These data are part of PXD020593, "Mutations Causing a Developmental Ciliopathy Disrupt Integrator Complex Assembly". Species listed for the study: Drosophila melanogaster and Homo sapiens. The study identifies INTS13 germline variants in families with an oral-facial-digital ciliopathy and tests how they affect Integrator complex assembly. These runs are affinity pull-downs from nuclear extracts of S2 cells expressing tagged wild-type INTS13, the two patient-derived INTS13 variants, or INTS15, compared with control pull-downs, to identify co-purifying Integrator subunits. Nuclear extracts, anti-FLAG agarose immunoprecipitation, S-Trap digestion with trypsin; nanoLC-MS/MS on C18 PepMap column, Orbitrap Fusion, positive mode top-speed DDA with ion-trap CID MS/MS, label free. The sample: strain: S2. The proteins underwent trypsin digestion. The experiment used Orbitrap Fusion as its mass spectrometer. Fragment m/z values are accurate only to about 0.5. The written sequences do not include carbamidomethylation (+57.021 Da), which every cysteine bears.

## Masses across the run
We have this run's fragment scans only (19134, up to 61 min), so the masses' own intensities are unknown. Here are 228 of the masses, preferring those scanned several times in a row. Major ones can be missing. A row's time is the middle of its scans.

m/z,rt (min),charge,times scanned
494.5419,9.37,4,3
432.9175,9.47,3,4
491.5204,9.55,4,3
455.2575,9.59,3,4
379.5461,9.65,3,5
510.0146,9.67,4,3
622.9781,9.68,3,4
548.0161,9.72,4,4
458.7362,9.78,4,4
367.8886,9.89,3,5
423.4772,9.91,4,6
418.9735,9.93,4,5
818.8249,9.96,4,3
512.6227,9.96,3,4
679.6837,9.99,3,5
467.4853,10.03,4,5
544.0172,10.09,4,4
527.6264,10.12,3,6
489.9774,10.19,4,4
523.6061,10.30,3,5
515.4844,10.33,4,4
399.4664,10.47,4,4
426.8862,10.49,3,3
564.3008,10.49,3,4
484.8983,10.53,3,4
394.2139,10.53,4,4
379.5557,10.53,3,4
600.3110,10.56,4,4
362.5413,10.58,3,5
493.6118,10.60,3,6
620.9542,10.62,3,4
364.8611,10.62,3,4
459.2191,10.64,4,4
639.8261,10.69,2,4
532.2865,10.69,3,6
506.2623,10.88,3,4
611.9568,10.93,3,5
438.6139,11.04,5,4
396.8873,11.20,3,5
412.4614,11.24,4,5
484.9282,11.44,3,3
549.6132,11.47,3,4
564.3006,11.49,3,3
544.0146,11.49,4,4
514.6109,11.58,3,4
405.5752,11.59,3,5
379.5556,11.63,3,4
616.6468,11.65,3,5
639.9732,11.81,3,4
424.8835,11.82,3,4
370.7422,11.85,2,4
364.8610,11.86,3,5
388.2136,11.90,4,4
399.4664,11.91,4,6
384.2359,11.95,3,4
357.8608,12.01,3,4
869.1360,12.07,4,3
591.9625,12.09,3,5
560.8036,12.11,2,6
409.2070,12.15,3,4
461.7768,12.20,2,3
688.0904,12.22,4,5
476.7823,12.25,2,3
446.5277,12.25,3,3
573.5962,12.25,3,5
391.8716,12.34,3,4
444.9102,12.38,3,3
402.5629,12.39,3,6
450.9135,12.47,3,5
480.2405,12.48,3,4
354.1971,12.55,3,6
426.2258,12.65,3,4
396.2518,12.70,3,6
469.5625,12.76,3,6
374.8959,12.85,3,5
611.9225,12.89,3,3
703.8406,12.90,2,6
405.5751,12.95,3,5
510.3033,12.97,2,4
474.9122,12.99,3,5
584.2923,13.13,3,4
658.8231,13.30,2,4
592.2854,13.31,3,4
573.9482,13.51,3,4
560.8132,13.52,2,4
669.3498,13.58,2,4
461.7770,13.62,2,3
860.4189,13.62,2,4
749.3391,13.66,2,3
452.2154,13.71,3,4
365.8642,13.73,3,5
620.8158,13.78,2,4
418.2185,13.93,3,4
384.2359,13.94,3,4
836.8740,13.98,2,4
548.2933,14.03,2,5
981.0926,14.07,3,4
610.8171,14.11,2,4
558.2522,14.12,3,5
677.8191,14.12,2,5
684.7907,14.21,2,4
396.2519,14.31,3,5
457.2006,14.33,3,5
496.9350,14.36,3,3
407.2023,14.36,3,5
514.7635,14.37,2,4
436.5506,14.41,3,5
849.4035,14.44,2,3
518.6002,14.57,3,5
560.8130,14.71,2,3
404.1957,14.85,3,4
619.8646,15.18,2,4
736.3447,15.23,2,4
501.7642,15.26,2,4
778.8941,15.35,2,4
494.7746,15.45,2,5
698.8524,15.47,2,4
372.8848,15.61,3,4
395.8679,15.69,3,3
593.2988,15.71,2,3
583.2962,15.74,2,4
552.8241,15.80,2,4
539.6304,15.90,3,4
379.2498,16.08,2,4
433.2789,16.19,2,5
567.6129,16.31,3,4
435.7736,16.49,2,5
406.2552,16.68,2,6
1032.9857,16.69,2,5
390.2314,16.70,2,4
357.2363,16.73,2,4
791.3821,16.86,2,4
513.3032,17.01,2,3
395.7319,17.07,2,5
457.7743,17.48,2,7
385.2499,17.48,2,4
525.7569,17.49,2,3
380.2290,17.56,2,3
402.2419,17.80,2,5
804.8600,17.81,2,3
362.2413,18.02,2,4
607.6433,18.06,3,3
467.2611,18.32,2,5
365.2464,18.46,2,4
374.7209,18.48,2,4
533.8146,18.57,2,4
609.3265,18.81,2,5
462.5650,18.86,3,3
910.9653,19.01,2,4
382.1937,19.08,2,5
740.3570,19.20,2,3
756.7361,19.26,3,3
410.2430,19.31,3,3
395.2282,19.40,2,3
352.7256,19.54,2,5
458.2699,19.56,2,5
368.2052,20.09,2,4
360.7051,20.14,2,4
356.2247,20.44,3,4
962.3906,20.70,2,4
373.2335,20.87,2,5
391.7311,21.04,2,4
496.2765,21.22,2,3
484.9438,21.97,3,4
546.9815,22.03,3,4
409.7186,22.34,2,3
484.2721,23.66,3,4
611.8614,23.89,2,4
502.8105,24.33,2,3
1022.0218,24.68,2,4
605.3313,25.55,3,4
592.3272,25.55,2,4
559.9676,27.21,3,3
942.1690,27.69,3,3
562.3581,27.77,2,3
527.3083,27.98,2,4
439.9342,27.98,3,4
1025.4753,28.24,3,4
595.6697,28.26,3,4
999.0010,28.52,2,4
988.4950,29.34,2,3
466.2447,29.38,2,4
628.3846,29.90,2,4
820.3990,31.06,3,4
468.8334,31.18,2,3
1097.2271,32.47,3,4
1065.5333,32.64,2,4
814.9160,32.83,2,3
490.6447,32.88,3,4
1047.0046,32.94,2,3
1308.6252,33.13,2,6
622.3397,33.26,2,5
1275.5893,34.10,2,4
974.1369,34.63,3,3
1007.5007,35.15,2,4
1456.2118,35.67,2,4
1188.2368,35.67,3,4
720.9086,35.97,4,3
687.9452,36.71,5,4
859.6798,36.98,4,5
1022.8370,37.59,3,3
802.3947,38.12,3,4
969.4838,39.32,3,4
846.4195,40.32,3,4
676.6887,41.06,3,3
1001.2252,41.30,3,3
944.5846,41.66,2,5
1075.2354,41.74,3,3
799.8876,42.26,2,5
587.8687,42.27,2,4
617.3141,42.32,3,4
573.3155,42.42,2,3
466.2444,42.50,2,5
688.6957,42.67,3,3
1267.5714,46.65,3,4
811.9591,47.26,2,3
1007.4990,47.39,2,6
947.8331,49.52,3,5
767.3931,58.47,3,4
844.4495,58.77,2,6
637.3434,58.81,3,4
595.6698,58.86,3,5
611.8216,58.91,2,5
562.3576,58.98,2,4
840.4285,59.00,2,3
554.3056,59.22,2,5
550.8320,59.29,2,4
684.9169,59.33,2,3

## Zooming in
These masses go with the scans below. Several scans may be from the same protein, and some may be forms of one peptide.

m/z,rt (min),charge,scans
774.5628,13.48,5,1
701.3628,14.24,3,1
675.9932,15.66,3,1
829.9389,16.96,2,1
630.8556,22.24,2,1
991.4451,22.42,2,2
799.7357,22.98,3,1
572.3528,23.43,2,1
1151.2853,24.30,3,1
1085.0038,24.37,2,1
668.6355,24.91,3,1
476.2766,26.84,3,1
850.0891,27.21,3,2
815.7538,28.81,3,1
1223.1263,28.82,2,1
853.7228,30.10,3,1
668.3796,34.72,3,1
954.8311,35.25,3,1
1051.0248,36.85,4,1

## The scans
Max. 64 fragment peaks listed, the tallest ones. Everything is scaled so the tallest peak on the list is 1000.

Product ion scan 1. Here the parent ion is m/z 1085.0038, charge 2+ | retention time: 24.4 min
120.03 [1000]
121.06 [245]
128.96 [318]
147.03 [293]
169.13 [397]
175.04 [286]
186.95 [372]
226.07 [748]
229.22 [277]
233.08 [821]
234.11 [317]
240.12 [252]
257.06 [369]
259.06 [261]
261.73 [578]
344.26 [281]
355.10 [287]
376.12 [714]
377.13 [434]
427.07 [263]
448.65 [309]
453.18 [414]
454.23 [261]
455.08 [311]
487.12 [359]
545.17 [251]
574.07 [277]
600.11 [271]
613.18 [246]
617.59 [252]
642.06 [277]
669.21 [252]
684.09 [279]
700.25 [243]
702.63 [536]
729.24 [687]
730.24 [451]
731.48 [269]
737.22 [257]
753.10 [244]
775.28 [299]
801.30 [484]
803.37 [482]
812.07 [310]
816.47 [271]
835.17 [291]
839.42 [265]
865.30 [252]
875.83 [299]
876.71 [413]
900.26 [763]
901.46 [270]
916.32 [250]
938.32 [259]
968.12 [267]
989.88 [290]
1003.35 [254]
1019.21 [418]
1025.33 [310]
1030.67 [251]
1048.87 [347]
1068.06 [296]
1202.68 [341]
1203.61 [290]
Peptide call: FSHDSQYQEFPWLQTQK
ID confidence: high
Fragment ions:
mz,ion
128.96,y(1)-18
147.03,y(1)
257.06,y(2)-18
355.10,b(3)-17
376.12,y(3)
487.12,b(4)
574.07,b(5)
803.37,y(6)
865.30,b(7)
968.12,y(15)^2

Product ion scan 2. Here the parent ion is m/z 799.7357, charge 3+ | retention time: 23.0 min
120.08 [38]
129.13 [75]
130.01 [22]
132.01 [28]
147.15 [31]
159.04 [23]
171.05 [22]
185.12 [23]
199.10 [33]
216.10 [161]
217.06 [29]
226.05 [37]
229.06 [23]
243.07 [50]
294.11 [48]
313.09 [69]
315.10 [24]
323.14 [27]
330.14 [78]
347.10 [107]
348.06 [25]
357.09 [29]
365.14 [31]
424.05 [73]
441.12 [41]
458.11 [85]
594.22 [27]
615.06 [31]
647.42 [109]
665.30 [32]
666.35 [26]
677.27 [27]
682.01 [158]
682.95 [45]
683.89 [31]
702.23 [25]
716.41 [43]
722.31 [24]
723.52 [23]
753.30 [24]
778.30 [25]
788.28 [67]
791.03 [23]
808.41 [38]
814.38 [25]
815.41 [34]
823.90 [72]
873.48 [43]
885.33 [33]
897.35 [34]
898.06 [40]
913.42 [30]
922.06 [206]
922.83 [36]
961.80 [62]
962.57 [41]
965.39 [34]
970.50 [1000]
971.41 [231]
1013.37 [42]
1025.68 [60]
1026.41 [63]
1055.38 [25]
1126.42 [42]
Peptide call: TNNQPPLQQLHLQYNNEAFK
ID confidence: high
Fragment ions:
mz,ion
120.08,imm. F
147.15,y(1)
216.10,b(2)
294.11,y(2)
313.09,b(3)-17
330.14,b(3)
347.10,y(3)-18
365.14,y(3)
441.12,b(4)-17
458.11,b(4)
647.42,y(16)^3
722.31,y(6)
873.48,y(14)^2
885.33,y(7)
922.06,y(15)^2
970.50,y(16)^2
1013.37,y(8)
1126.42,y(9)

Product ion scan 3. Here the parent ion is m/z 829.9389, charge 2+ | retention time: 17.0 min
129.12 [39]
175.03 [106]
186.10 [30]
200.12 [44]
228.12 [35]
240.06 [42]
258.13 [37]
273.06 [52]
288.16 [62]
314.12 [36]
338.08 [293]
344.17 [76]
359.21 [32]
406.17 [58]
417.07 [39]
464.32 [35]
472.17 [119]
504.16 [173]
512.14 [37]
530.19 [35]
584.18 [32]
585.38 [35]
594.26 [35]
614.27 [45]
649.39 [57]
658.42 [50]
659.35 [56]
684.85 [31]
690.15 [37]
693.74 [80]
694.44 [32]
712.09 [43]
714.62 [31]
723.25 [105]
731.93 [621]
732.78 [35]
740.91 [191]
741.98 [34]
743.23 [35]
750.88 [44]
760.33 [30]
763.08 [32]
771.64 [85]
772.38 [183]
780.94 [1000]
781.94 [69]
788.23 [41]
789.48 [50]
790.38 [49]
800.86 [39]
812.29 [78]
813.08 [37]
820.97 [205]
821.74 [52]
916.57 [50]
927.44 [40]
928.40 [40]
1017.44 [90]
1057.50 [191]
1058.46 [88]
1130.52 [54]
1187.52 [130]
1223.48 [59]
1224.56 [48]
Peptide call: SANAQGLTKEEIELR
ID confidence: high
Fragment ions:
mz,ion
175.03,y(1)
273.06,b(3)
288.16,y(2)
344.17,b(4)
417.07,y(3)
472.17,b(5)
512.14,b(6)-17
530.19,y(4)
594.26,y(10)^2
614.27,a(7)
658.42,y(11)^2
659.35,y(5)
693.74,y(12)^2
743.23,b(8)
750.88,y(13)^2
788.23,y(6)
820.97,prec-18^2
916.57,y(7)
1017.44,y(8)
1130.52,y(9)
1187.52,y(10)

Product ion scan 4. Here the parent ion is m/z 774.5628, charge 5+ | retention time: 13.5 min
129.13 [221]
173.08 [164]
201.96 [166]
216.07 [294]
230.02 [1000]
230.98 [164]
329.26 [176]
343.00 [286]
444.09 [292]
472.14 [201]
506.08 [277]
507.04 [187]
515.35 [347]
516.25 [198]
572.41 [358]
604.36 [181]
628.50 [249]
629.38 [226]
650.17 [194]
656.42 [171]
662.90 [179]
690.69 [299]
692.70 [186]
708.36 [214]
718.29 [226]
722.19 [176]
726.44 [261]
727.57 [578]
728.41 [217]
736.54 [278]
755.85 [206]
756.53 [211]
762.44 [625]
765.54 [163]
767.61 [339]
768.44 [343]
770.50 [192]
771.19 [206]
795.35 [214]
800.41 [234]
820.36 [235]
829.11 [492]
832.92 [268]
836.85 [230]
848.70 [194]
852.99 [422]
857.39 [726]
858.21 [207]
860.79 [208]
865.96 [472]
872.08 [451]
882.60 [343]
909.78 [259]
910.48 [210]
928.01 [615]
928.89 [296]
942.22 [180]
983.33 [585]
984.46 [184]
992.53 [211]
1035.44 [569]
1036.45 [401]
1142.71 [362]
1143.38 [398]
Peptide call: DNLTPHQHSLLQSLSQSQSQSHSHAHSTDSSQSGSK
ID confidence: high
Fragment ions:
mz,ion
201.96,a(2)
216.07,y(2)-18
230.02,b(2)
343.00,b(3)
444.09,b(4)
472.14,b(8)^2
506.08,y(5)
572.41,b(10)^2
690.69,y(20)^3
692.70,b(12)^2
708.36,y(14)^2
736.54,b(13)^2
762.44,y(22)^3
771.19,prec-18^5
795.35,y(8)
820.36,y(16)^2
829.11,y(24)^3
928.01,y(18)^2
983.33,y(10)
984.46,y(10) M+1
1035.44,y(20)^2
1142.71,y(32)^3 or y(22)^2

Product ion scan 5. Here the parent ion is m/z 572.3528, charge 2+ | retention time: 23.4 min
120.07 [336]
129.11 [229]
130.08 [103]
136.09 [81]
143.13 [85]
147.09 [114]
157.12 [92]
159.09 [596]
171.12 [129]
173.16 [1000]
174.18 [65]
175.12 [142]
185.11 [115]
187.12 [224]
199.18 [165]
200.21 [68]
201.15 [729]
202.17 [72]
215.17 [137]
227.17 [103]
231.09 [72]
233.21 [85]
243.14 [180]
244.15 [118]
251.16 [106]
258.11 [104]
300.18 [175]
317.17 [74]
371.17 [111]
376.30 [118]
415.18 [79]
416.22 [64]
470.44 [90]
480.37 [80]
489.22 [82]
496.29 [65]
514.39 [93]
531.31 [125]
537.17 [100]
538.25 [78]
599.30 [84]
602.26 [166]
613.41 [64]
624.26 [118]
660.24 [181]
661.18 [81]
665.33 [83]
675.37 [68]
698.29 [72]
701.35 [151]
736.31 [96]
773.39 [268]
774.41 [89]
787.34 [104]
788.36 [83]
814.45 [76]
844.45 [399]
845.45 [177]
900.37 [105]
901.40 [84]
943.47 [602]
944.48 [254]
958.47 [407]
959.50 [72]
Peptide call: TVVAIETLAVK
ID confidence: high
Fragment ions:
mz,ion
129.11,y(1)-18
147.09,y(1)
173.16,a(2)
201.15,b(2)
300.18,b(3)
317.17,y(3)
371.17,b(4)
531.31,y(5)
613.41,b(6)
660.24,y(6)
661.18,y(6) M+1
773.39,y(7)
774.41,y(7) M+1
844.45,y(8)
845.45,y(8) M+1
943.47,y(9)
944.48,y(9) M+1

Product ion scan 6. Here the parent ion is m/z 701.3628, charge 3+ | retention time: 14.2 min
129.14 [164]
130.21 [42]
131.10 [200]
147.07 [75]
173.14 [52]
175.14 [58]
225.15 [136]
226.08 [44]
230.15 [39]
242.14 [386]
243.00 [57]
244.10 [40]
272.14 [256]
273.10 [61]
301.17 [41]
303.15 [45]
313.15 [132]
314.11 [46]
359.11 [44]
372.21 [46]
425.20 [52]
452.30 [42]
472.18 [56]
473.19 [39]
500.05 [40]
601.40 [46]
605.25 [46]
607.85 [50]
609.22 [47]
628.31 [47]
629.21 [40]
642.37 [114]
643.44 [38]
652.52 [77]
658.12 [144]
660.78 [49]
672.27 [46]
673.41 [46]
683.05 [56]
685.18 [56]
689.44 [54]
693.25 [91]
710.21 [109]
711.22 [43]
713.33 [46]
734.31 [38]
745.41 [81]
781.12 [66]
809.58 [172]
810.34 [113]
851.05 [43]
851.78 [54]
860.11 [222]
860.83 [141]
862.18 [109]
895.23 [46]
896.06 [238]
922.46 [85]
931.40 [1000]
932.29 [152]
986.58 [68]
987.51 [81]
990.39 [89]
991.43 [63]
Peptide call: LQAATGAAGEEIKQENSTGVK
ID confidence: high
Fragment ions:
mz,ion
129.14,y(1)-18
147.07,y(1)
225.15,b(2)-17
242.14,b(2)
303.15,y(3)
313.15,b(3)
605.25,y(6)
710.21,y(13)^2
713.33,a(9)
734.31,y(7)
745.41,y(14)^2
809.58,y(16)^2
860.11,y(17)^2
922.46,y(19)-17^2 or y(19)-18^2
931.40,y(19)^2
990.39,y(9)
991.43,y(9) M+1

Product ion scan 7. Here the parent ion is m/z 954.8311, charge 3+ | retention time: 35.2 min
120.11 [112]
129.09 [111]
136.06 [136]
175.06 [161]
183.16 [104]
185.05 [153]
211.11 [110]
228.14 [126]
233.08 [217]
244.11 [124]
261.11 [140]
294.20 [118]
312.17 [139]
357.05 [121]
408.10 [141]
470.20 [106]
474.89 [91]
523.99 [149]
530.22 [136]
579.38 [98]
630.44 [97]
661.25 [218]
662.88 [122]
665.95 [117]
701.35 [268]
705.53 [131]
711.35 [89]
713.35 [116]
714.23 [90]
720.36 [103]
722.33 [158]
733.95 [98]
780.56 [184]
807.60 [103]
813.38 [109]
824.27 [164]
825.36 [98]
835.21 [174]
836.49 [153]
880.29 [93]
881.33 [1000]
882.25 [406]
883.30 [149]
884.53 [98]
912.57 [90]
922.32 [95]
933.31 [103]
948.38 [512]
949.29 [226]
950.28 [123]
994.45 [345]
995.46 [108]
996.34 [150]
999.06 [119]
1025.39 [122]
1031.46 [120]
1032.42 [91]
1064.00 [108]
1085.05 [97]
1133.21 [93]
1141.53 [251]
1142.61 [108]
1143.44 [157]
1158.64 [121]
Peptide call: VQEIIHDLPLTTTPYFLGYMNQLR
ID confidence: high
Fragment ions:
mz,ion
120.11,imm. F
136.06,imm. Y
175.06,y(1)
228.14,b(2)
357.05,b(3)
470.20,b(4)
474.89,b(8)^2
530.22,y(4)
630.44,b(11)^2
661.25,y(5)
701.35,y(11)^2
720.36,b(6)
722.33,b(13)-18^2
824.27,y(6)
825.36,y(6) M+1
881.33,y(7)
882.25,y(7) M+1
948.38,b(8)
949.29,b(8) M+1
994.45,y(8)
995.46,y(8) M+1
1141.53,y(9)
1142.61,y(9) M+1

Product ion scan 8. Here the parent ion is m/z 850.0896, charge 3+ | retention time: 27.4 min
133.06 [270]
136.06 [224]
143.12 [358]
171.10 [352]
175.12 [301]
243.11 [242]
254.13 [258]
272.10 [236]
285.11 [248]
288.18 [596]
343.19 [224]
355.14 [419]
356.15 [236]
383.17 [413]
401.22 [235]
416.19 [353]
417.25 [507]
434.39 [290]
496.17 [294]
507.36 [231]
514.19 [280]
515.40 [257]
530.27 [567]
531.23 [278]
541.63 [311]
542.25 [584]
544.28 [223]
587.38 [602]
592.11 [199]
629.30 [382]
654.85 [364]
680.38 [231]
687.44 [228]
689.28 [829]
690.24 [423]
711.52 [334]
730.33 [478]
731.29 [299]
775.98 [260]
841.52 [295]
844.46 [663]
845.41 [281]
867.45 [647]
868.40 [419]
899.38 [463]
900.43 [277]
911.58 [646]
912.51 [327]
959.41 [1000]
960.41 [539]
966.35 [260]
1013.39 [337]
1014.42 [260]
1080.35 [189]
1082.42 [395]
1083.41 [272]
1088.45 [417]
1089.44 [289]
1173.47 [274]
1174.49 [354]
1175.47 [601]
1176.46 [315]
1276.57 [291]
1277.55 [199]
Peptide call: AVYAHFPINCVTSEN(deam)NTVIEIR
ID confidence: low
Alternative assignments: AVYAHFPINCVTSENN(deam)TVIEIR [very low]
These differ only in where the modification sits.
Fragment ions, assuming the first:
mz,ion
136.06,imm. Y
143.12,a(2)
171.10,b(2)
175.12,y(1)
272.10,b(5)^2
288.18,y(2)
417.25,y(3)
507.36,b(9)^2
514.19,a(5)
530.27,y(4)
542.25,b(5)
587.38,b(10)^2
629.30,y(5)
687.44,b(12)^2
689.28,b(6)
690.24,b(6) M+1
730.33,y(6)
844.46,y(7)
845.41,y(7) M+1
899.38,b(8)
900.43,b(8) M+1
959.41,y(8)
1013.39,b(9)
1014.42,b(9) M+1
1088.45,y(9)
1089.44,y(9) M+1
1173.47,b(10)
1175.47,y(10)
1176.46,y(10) M+1
1276.57,y(11)
1277.55,y(11) M+1

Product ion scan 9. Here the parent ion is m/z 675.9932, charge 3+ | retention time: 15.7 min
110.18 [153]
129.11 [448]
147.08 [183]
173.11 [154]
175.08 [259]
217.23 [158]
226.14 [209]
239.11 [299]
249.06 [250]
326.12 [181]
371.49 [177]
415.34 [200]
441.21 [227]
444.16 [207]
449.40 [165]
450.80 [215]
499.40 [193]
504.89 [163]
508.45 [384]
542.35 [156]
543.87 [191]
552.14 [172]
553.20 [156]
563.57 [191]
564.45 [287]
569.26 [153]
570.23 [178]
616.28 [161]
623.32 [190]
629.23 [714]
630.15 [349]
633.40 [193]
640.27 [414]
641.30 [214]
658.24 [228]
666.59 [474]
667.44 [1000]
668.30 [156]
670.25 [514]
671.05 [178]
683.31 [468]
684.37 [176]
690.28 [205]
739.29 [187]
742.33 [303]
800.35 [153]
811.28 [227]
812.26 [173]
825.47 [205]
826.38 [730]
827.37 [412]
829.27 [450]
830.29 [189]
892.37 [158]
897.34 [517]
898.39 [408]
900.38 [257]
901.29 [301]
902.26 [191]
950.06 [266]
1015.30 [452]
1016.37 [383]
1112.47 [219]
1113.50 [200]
Peptide call: KPENTIQEADASLGMHER
ID confidence: high
Fragment ions:
mz,ion
175.08,y(1)
226.14,b(2)
415.34,y(7)^2
441.21,y(3)
450.80,y(8)^2
508.45,y(9)^2
543.87,y(10)^2
570.23,b(5)
629.23,y(5)
630.15,y(5) M+1
670.25,prec-18^3
683.31,b(6)
684.37,b(6) M+1
690.28,b(13)-18^2
742.33,y(6)
811.28,b(7) or y(7)-18
829.27,y(7)
830.29,y(7) M+1
900.38,y(8)
901.29,y(16)^2
1015.30,y(9)

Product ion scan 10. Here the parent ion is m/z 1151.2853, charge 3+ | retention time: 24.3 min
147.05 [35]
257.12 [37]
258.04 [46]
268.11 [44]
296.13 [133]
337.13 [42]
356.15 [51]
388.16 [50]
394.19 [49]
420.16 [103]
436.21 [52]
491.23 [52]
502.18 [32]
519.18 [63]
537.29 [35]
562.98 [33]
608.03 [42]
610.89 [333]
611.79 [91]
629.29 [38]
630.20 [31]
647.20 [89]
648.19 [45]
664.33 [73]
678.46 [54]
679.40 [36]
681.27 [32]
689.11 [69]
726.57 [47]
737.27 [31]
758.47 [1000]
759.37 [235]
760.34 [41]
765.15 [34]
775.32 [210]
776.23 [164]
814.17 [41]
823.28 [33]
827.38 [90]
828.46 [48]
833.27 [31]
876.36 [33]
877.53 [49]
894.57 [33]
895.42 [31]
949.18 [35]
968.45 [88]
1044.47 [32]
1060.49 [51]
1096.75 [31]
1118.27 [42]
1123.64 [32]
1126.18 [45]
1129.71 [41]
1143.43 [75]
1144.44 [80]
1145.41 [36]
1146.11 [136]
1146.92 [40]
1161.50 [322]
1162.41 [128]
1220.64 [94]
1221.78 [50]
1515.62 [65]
Peptide call: VPAPAPPSSQQTPPPQVQQPPTPPAQPTAAVLQK at M+1
ID confidence: fairly high
Fragment ions:
mz,ion
147.05,y(1)
257.12,y(2)-18
258.04,y(2)-17
268.11,b(3)
337.13,a(4)
388.16,y(3)
436.21,b(5)
610.89,y(12)^2
629.29,y(6)
758.47,y(15)^2
827.38,y(8)
828.46,y(8) M+1
968.45,b(19)^2
1060.49,b(11)
1123.64,y(11)
1143.43,b(12)-18
1144.44,b(12)-17
1145.41,b(12)-17 M+1
1146.11,y(22)^2
1161.50,b(12)
1162.41,b(12) M+1
1220.64,y(12)
1221.78,y(12) M+1

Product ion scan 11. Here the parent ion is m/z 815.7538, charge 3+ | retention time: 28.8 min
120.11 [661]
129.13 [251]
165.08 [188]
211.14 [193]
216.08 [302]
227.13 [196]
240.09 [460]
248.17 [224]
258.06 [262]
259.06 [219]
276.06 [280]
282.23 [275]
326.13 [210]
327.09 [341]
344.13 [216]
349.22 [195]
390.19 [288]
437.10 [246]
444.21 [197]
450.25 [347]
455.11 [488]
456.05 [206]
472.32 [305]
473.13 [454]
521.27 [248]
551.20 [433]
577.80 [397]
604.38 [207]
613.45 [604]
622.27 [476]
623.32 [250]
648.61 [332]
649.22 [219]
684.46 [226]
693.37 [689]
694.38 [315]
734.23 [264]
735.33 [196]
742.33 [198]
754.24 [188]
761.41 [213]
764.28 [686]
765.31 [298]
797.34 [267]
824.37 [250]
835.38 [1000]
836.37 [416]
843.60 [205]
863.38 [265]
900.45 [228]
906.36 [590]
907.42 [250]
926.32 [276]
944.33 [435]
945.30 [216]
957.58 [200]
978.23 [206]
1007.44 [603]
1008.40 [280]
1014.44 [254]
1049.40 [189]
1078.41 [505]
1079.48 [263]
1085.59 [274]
Peptide call: EQSQPSSSLPIAAAATAAAAATTTTK
ID confidence: high
Fragment ions:
mz,ion
248.17,y(2)
258.06,b(2)
276.06,y(5)^2
327.09,b(3)-18
349.22,y(3)
450.25,y(4)
455.11,b(4)-18
473.13,b(4)
551.20,y(5)
622.27,y(6)
623.32,y(6) M+1
648.61,b(13)^2
684.46,b(14)^2
693.37,y(7)
694.38,y(7) M+1
742.33,y(17)-18^2
761.41,b(16)-18^2
764.28,y(8)
765.31,y(8) M+1
835.38,y(9)
836.37,y(9) M+1
906.36,y(10)
907.42,y(10) M+1
926.32,b(9)-18
944.33,b(9)
945.30,b(9) M+1
1007.44,y(11)
1008.40,y(11) M+1
1049.40,b(23)^2
1078.41,y(12)
1079.48,y(12) M+1
1085.59,y(24)-18^2

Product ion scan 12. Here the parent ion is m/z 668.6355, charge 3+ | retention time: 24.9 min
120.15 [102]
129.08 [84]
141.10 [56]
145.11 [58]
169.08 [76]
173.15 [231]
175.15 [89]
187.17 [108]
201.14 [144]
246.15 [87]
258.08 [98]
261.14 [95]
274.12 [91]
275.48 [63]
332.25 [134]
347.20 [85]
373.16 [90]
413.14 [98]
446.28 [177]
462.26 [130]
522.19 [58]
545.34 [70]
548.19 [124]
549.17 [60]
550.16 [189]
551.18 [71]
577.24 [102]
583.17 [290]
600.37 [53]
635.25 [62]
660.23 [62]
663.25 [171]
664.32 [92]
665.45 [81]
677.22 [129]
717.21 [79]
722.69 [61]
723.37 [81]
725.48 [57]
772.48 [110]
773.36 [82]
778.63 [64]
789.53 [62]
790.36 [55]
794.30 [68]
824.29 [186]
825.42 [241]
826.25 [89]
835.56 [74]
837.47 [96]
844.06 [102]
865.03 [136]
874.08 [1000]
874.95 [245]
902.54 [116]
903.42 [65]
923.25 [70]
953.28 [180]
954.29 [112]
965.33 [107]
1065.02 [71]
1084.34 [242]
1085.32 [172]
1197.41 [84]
Peptide call: SGLPAEDHLMEFEQNMR
ID confidence: high
Fragment ions:
mz,ion
120.15,imm. F
145.11,b(2)
175.15,y(1)
258.08,b(3)
548.19,y(4)
549.17,y(4) M+1
583.17,y(14)^3
660.23,y(5)-17
677.22,y(5)
725.48,y(11)^2
824.29,y(6)
825.42,y(13)^2
874.08,y(14)^2
953.28,y(7)
954.29,y(7) M+1
1084.34,y(8)
1085.32,y(8) M+1
1197.41,y(9)

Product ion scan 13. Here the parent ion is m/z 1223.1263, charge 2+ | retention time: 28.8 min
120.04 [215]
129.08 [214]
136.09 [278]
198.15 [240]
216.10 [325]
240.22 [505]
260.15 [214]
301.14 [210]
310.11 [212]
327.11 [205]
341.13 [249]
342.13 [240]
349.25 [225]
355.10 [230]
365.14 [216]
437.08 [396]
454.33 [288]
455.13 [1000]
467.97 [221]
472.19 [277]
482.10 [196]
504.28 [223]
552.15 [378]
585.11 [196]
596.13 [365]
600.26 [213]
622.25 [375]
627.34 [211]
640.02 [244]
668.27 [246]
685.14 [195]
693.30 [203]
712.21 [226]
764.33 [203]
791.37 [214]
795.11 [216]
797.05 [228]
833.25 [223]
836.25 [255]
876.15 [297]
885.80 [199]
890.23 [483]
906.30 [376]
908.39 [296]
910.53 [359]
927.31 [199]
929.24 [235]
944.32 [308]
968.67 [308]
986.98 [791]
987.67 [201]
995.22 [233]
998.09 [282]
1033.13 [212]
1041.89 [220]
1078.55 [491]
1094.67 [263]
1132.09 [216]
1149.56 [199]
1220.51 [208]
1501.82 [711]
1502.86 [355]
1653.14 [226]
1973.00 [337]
The same neutral mass as scan 11, in a different charge state and at about the same time. Shared peaks include that scan's b(9), y(3), y(6), y(7), y(8), y(10) and y(12).
Peptide call: EQSQPSSSLPIAAAATAAAAATTTTK
ID confidence: fairly high
Fragment ions:
mz,ion
129.08,y(1)-18
327.11,b(3)-18
349.25,y(3)
455.13,b(4)-18
552.15,b(5)-18
622.25,y(6)
693.30,y(7)
764.33,y(8)
906.30,y(10)
927.31,b(9)-17
944.32,b(9)
986.98,y(22)^2
1078.55,y(12)
1094.67,y(24)^2
1149.56,y(13)
1220.51,y(14)
1501.82,y(17)
1502.86,y(17) M+1
1973.00,y(22)

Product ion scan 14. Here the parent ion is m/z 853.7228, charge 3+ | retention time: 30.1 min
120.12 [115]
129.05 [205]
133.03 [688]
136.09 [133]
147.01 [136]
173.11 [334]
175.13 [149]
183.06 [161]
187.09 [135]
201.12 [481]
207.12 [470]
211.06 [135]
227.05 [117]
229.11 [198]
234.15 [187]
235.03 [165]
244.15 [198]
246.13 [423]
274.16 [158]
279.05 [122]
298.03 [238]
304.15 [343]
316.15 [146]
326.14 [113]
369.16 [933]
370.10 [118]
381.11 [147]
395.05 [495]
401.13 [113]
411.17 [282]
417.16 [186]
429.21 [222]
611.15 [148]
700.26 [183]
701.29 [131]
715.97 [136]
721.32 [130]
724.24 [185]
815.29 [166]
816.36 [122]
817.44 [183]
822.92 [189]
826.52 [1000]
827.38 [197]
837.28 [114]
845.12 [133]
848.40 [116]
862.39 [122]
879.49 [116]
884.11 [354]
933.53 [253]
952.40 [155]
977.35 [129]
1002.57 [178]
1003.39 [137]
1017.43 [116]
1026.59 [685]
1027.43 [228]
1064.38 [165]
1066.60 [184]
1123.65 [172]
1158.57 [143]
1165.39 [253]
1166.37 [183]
Peptide call: unknown

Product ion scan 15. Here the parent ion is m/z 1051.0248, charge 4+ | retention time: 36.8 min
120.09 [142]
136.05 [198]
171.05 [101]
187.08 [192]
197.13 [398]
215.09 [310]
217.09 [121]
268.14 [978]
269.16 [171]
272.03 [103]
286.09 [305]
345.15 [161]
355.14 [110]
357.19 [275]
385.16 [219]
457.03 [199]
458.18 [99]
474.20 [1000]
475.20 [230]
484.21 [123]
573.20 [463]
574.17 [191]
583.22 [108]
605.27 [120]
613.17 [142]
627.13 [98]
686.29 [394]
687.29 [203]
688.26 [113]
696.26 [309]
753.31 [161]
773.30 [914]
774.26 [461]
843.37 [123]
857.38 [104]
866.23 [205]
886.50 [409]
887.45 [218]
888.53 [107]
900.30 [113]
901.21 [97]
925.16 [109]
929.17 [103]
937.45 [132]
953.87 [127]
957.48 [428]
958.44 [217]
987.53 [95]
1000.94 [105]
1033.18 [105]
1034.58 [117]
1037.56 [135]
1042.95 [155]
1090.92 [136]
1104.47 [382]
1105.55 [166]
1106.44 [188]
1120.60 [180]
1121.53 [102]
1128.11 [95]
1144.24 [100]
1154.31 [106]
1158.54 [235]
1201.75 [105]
Peptide call: LTAVSEQLSYIIQQNHEELTKDDDYYFALSLVPAMR
ID confidence: fairly high
Fragment ions:
mz,ion
120.09,imm. F
136.05,imm. Y
187.08,a(2)
197.13,b(2)-18
215.09,b(2)
268.14,b(3)-18
286.09,b(3)
357.19,a(4)
385.16,b(4)
474.20,y(4)
475.20,y(4) M+1
573.20,y(5)
574.17,y(5) M+1
583.22,b(6)-18
686.29,y(6)
687.29,y(6) M+1
773.30,y(7)
774.26,y(7) M+1
886.50,y(8)
887.45,y(8) M+1
957.48,y(9)
958.44,y(9) M+1
1042.95,b(18)^2
1104.47,y(10)
1105.55,y(10) M+1

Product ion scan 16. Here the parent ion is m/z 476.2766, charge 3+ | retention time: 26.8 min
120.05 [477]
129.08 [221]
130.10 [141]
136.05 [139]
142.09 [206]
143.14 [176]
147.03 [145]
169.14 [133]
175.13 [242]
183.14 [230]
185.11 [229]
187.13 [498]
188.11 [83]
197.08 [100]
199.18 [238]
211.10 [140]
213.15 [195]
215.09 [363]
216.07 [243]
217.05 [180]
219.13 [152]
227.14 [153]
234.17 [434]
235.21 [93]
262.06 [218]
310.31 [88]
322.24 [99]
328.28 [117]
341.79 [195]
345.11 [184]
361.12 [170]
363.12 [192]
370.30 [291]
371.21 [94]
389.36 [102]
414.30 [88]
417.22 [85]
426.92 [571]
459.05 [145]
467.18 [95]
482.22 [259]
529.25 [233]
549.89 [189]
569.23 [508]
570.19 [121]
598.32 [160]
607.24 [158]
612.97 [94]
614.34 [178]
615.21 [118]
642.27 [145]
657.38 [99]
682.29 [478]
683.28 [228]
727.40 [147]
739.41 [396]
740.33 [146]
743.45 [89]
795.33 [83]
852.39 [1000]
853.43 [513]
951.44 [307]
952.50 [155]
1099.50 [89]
Peptide call: LTNFVGILSHGLR
ID confidence: high
Fragment ions:
mz,ion
120.05,imm. F
175.13,y(1)
187.13,a(2)
197.08,b(2)-18
215.09,b(2)
341.79,y(6)^2
345.11,y(3)
426.92,y(8)^2
482.22,y(4)
549.89,y(10)^2
569.23,y(5)
607.24,y(11)^2
657.38,y(12)^2
682.29,y(6)
683.28,y(6) M+1
795.33,y(7)
852.39,y(8)
853.43,y(8) M+1
951.44,y(9)
952.50,y(9) M+1

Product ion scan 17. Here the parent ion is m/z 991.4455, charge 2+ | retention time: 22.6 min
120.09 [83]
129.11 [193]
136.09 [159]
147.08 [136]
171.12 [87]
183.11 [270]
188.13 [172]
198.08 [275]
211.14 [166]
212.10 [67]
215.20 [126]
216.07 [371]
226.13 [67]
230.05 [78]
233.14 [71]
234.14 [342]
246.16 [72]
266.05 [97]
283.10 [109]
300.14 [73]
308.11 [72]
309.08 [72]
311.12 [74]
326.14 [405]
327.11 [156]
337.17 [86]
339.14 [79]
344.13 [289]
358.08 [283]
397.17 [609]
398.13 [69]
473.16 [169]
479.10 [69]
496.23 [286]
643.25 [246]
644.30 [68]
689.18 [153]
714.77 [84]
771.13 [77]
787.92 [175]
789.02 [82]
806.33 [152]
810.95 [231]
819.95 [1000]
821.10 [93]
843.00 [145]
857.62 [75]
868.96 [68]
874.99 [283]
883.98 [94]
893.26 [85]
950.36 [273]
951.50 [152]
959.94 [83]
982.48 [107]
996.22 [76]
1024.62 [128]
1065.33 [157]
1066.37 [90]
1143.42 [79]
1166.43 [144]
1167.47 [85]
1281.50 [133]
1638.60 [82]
Peptide call: no reliable match

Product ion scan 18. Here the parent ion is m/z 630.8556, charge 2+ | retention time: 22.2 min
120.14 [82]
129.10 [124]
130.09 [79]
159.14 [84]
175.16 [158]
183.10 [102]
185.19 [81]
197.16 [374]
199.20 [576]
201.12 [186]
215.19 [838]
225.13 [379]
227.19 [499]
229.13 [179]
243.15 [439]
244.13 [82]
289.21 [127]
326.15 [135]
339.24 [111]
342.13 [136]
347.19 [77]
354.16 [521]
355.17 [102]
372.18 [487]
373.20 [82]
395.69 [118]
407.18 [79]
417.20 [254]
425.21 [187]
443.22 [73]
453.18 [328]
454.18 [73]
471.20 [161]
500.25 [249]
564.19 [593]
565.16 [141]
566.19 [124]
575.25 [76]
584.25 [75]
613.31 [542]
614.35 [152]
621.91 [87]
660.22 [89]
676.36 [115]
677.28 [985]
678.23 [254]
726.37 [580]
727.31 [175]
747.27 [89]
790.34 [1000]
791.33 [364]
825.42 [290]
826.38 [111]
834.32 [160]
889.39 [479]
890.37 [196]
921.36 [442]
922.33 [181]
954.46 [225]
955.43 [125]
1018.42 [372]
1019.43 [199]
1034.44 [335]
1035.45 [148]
Peptide call: LLISSATLDAEK
ID confidence: fairly high
Fragment ions:
mz,ion
129.10,y(1)-18
199.20,a(2)
227.19,b(2)
347.19,y(3)
575.25,y(5)
621.91,prec-18^2
676.36,y(6)
747.27,y(7)
834.32,y(8)
921.36,y(9)
922.33,y(9) M+1
1034.44,y(10)
1035.45,y(10) M+1

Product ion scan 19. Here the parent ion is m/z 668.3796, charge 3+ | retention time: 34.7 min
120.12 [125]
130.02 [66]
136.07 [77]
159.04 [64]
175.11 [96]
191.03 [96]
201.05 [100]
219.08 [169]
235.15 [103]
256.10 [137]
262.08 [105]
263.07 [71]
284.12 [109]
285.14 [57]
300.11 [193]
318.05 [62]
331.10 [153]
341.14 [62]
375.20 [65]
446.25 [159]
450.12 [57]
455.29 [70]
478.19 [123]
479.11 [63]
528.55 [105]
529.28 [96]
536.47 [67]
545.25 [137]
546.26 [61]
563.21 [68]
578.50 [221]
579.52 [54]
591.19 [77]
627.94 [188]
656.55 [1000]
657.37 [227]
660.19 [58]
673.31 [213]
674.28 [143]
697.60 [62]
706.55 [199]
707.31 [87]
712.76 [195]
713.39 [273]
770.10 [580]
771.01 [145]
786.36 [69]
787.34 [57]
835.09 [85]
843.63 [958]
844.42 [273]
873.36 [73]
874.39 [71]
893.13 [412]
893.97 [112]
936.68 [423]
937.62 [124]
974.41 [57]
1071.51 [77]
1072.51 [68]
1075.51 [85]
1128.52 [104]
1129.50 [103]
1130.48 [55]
Peptide call: MSVFNLGVVFGPTLLRPR
ID confidence: high
Fragment ions:
mz,ion
120.12,imm. F
175.11,y(1)
191.03,a(2)
201.05,b(2)-18
219.08,b(2)
300.11,b(3)-18
318.05,b(3)
455.29,y(8)^2
529.28,y(9)^2
578.50,y(10)^2
627.94,y(11)^2
656.55,y(12)^2
713.39,y(13)^2
770.10,y(14)^2
843.63,y(15)^2
893.13,y(16)^2
936.68,y(17)^2

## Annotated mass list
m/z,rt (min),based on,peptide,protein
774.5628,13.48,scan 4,DNLTPHQHSLLQSLSQSQSQSHSHAHSTDSSQSGSK,meso18E
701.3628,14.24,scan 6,LQAATGAAGEEIKQENSTGVK,Bre1
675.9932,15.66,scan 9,KPENTIQEADASLGMHER,Graf
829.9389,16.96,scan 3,SANAQGLTKEEIELR,Slik
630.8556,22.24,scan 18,LLISSATLDAEK,l(2)37Cb
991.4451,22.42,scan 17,unlabelled,-
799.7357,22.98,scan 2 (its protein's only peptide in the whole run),TNNQPPLQQLHLQYNNEAFK,ssp2 (rests on one peptide)
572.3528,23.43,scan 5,TVVAIETLAVK,meso18E
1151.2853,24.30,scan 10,VPAPAPPSSQQTPPPQVQQPPTPPAQPTAAVLQK at M+1,Slik
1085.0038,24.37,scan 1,FSHDSQYQEFPWLQTQK,PolZ2
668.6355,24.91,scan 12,SGLPAEDHLMEFEQNMR,PolZ2
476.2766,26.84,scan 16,LTNFVGILSHGLR,Parp
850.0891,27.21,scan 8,AVYAHFPINCVTSEN(deam)NTVIEIR (site uncertain),RpL9
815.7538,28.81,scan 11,EQSQPSSSLPIAAAATAAAAATTTTK,Slik
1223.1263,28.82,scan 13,EQSQPSSSLPIAAAATAAAAATTTTK,Slik
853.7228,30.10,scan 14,unlabelled,-
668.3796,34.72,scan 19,MSVFNLGVVFGPTLLRPR,Graf
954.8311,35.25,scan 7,VQEIIHDLPLTTTPYFLGYMNQLR,ida-RA
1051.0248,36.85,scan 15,LTAVSEQLSYIIQQNHEELTKDDDYYFALSLVPAMR,BEAF-32

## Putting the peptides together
- Scans 1 and 12: 2 peptides of DNA polymerase zeta subunit 2 (PolZ2, Q9VNE1). These scans cover residues 98-114 and 151-167 of its 198 residues.
- Scans 3, 10, 11 and 13: 3 peptides of Sterile20-like kinase, isoform B (Slik, Q9W179). These scans cover residues 364-389, 416-449 and 875-889 of its 1703 residues.
- Scans 4 and 5: 2 peptides of LD26007p (meso18E, Q9V3Z3). These scans cover residues 157-192 and 442-452 of its 553 residues.
- Scans 9 and 19: 2 peptides of Rho GTPase-activating protein Graf (Graf, X2JDY8). These scans cover residues 163-180 and 544-561 of its 1025 residues.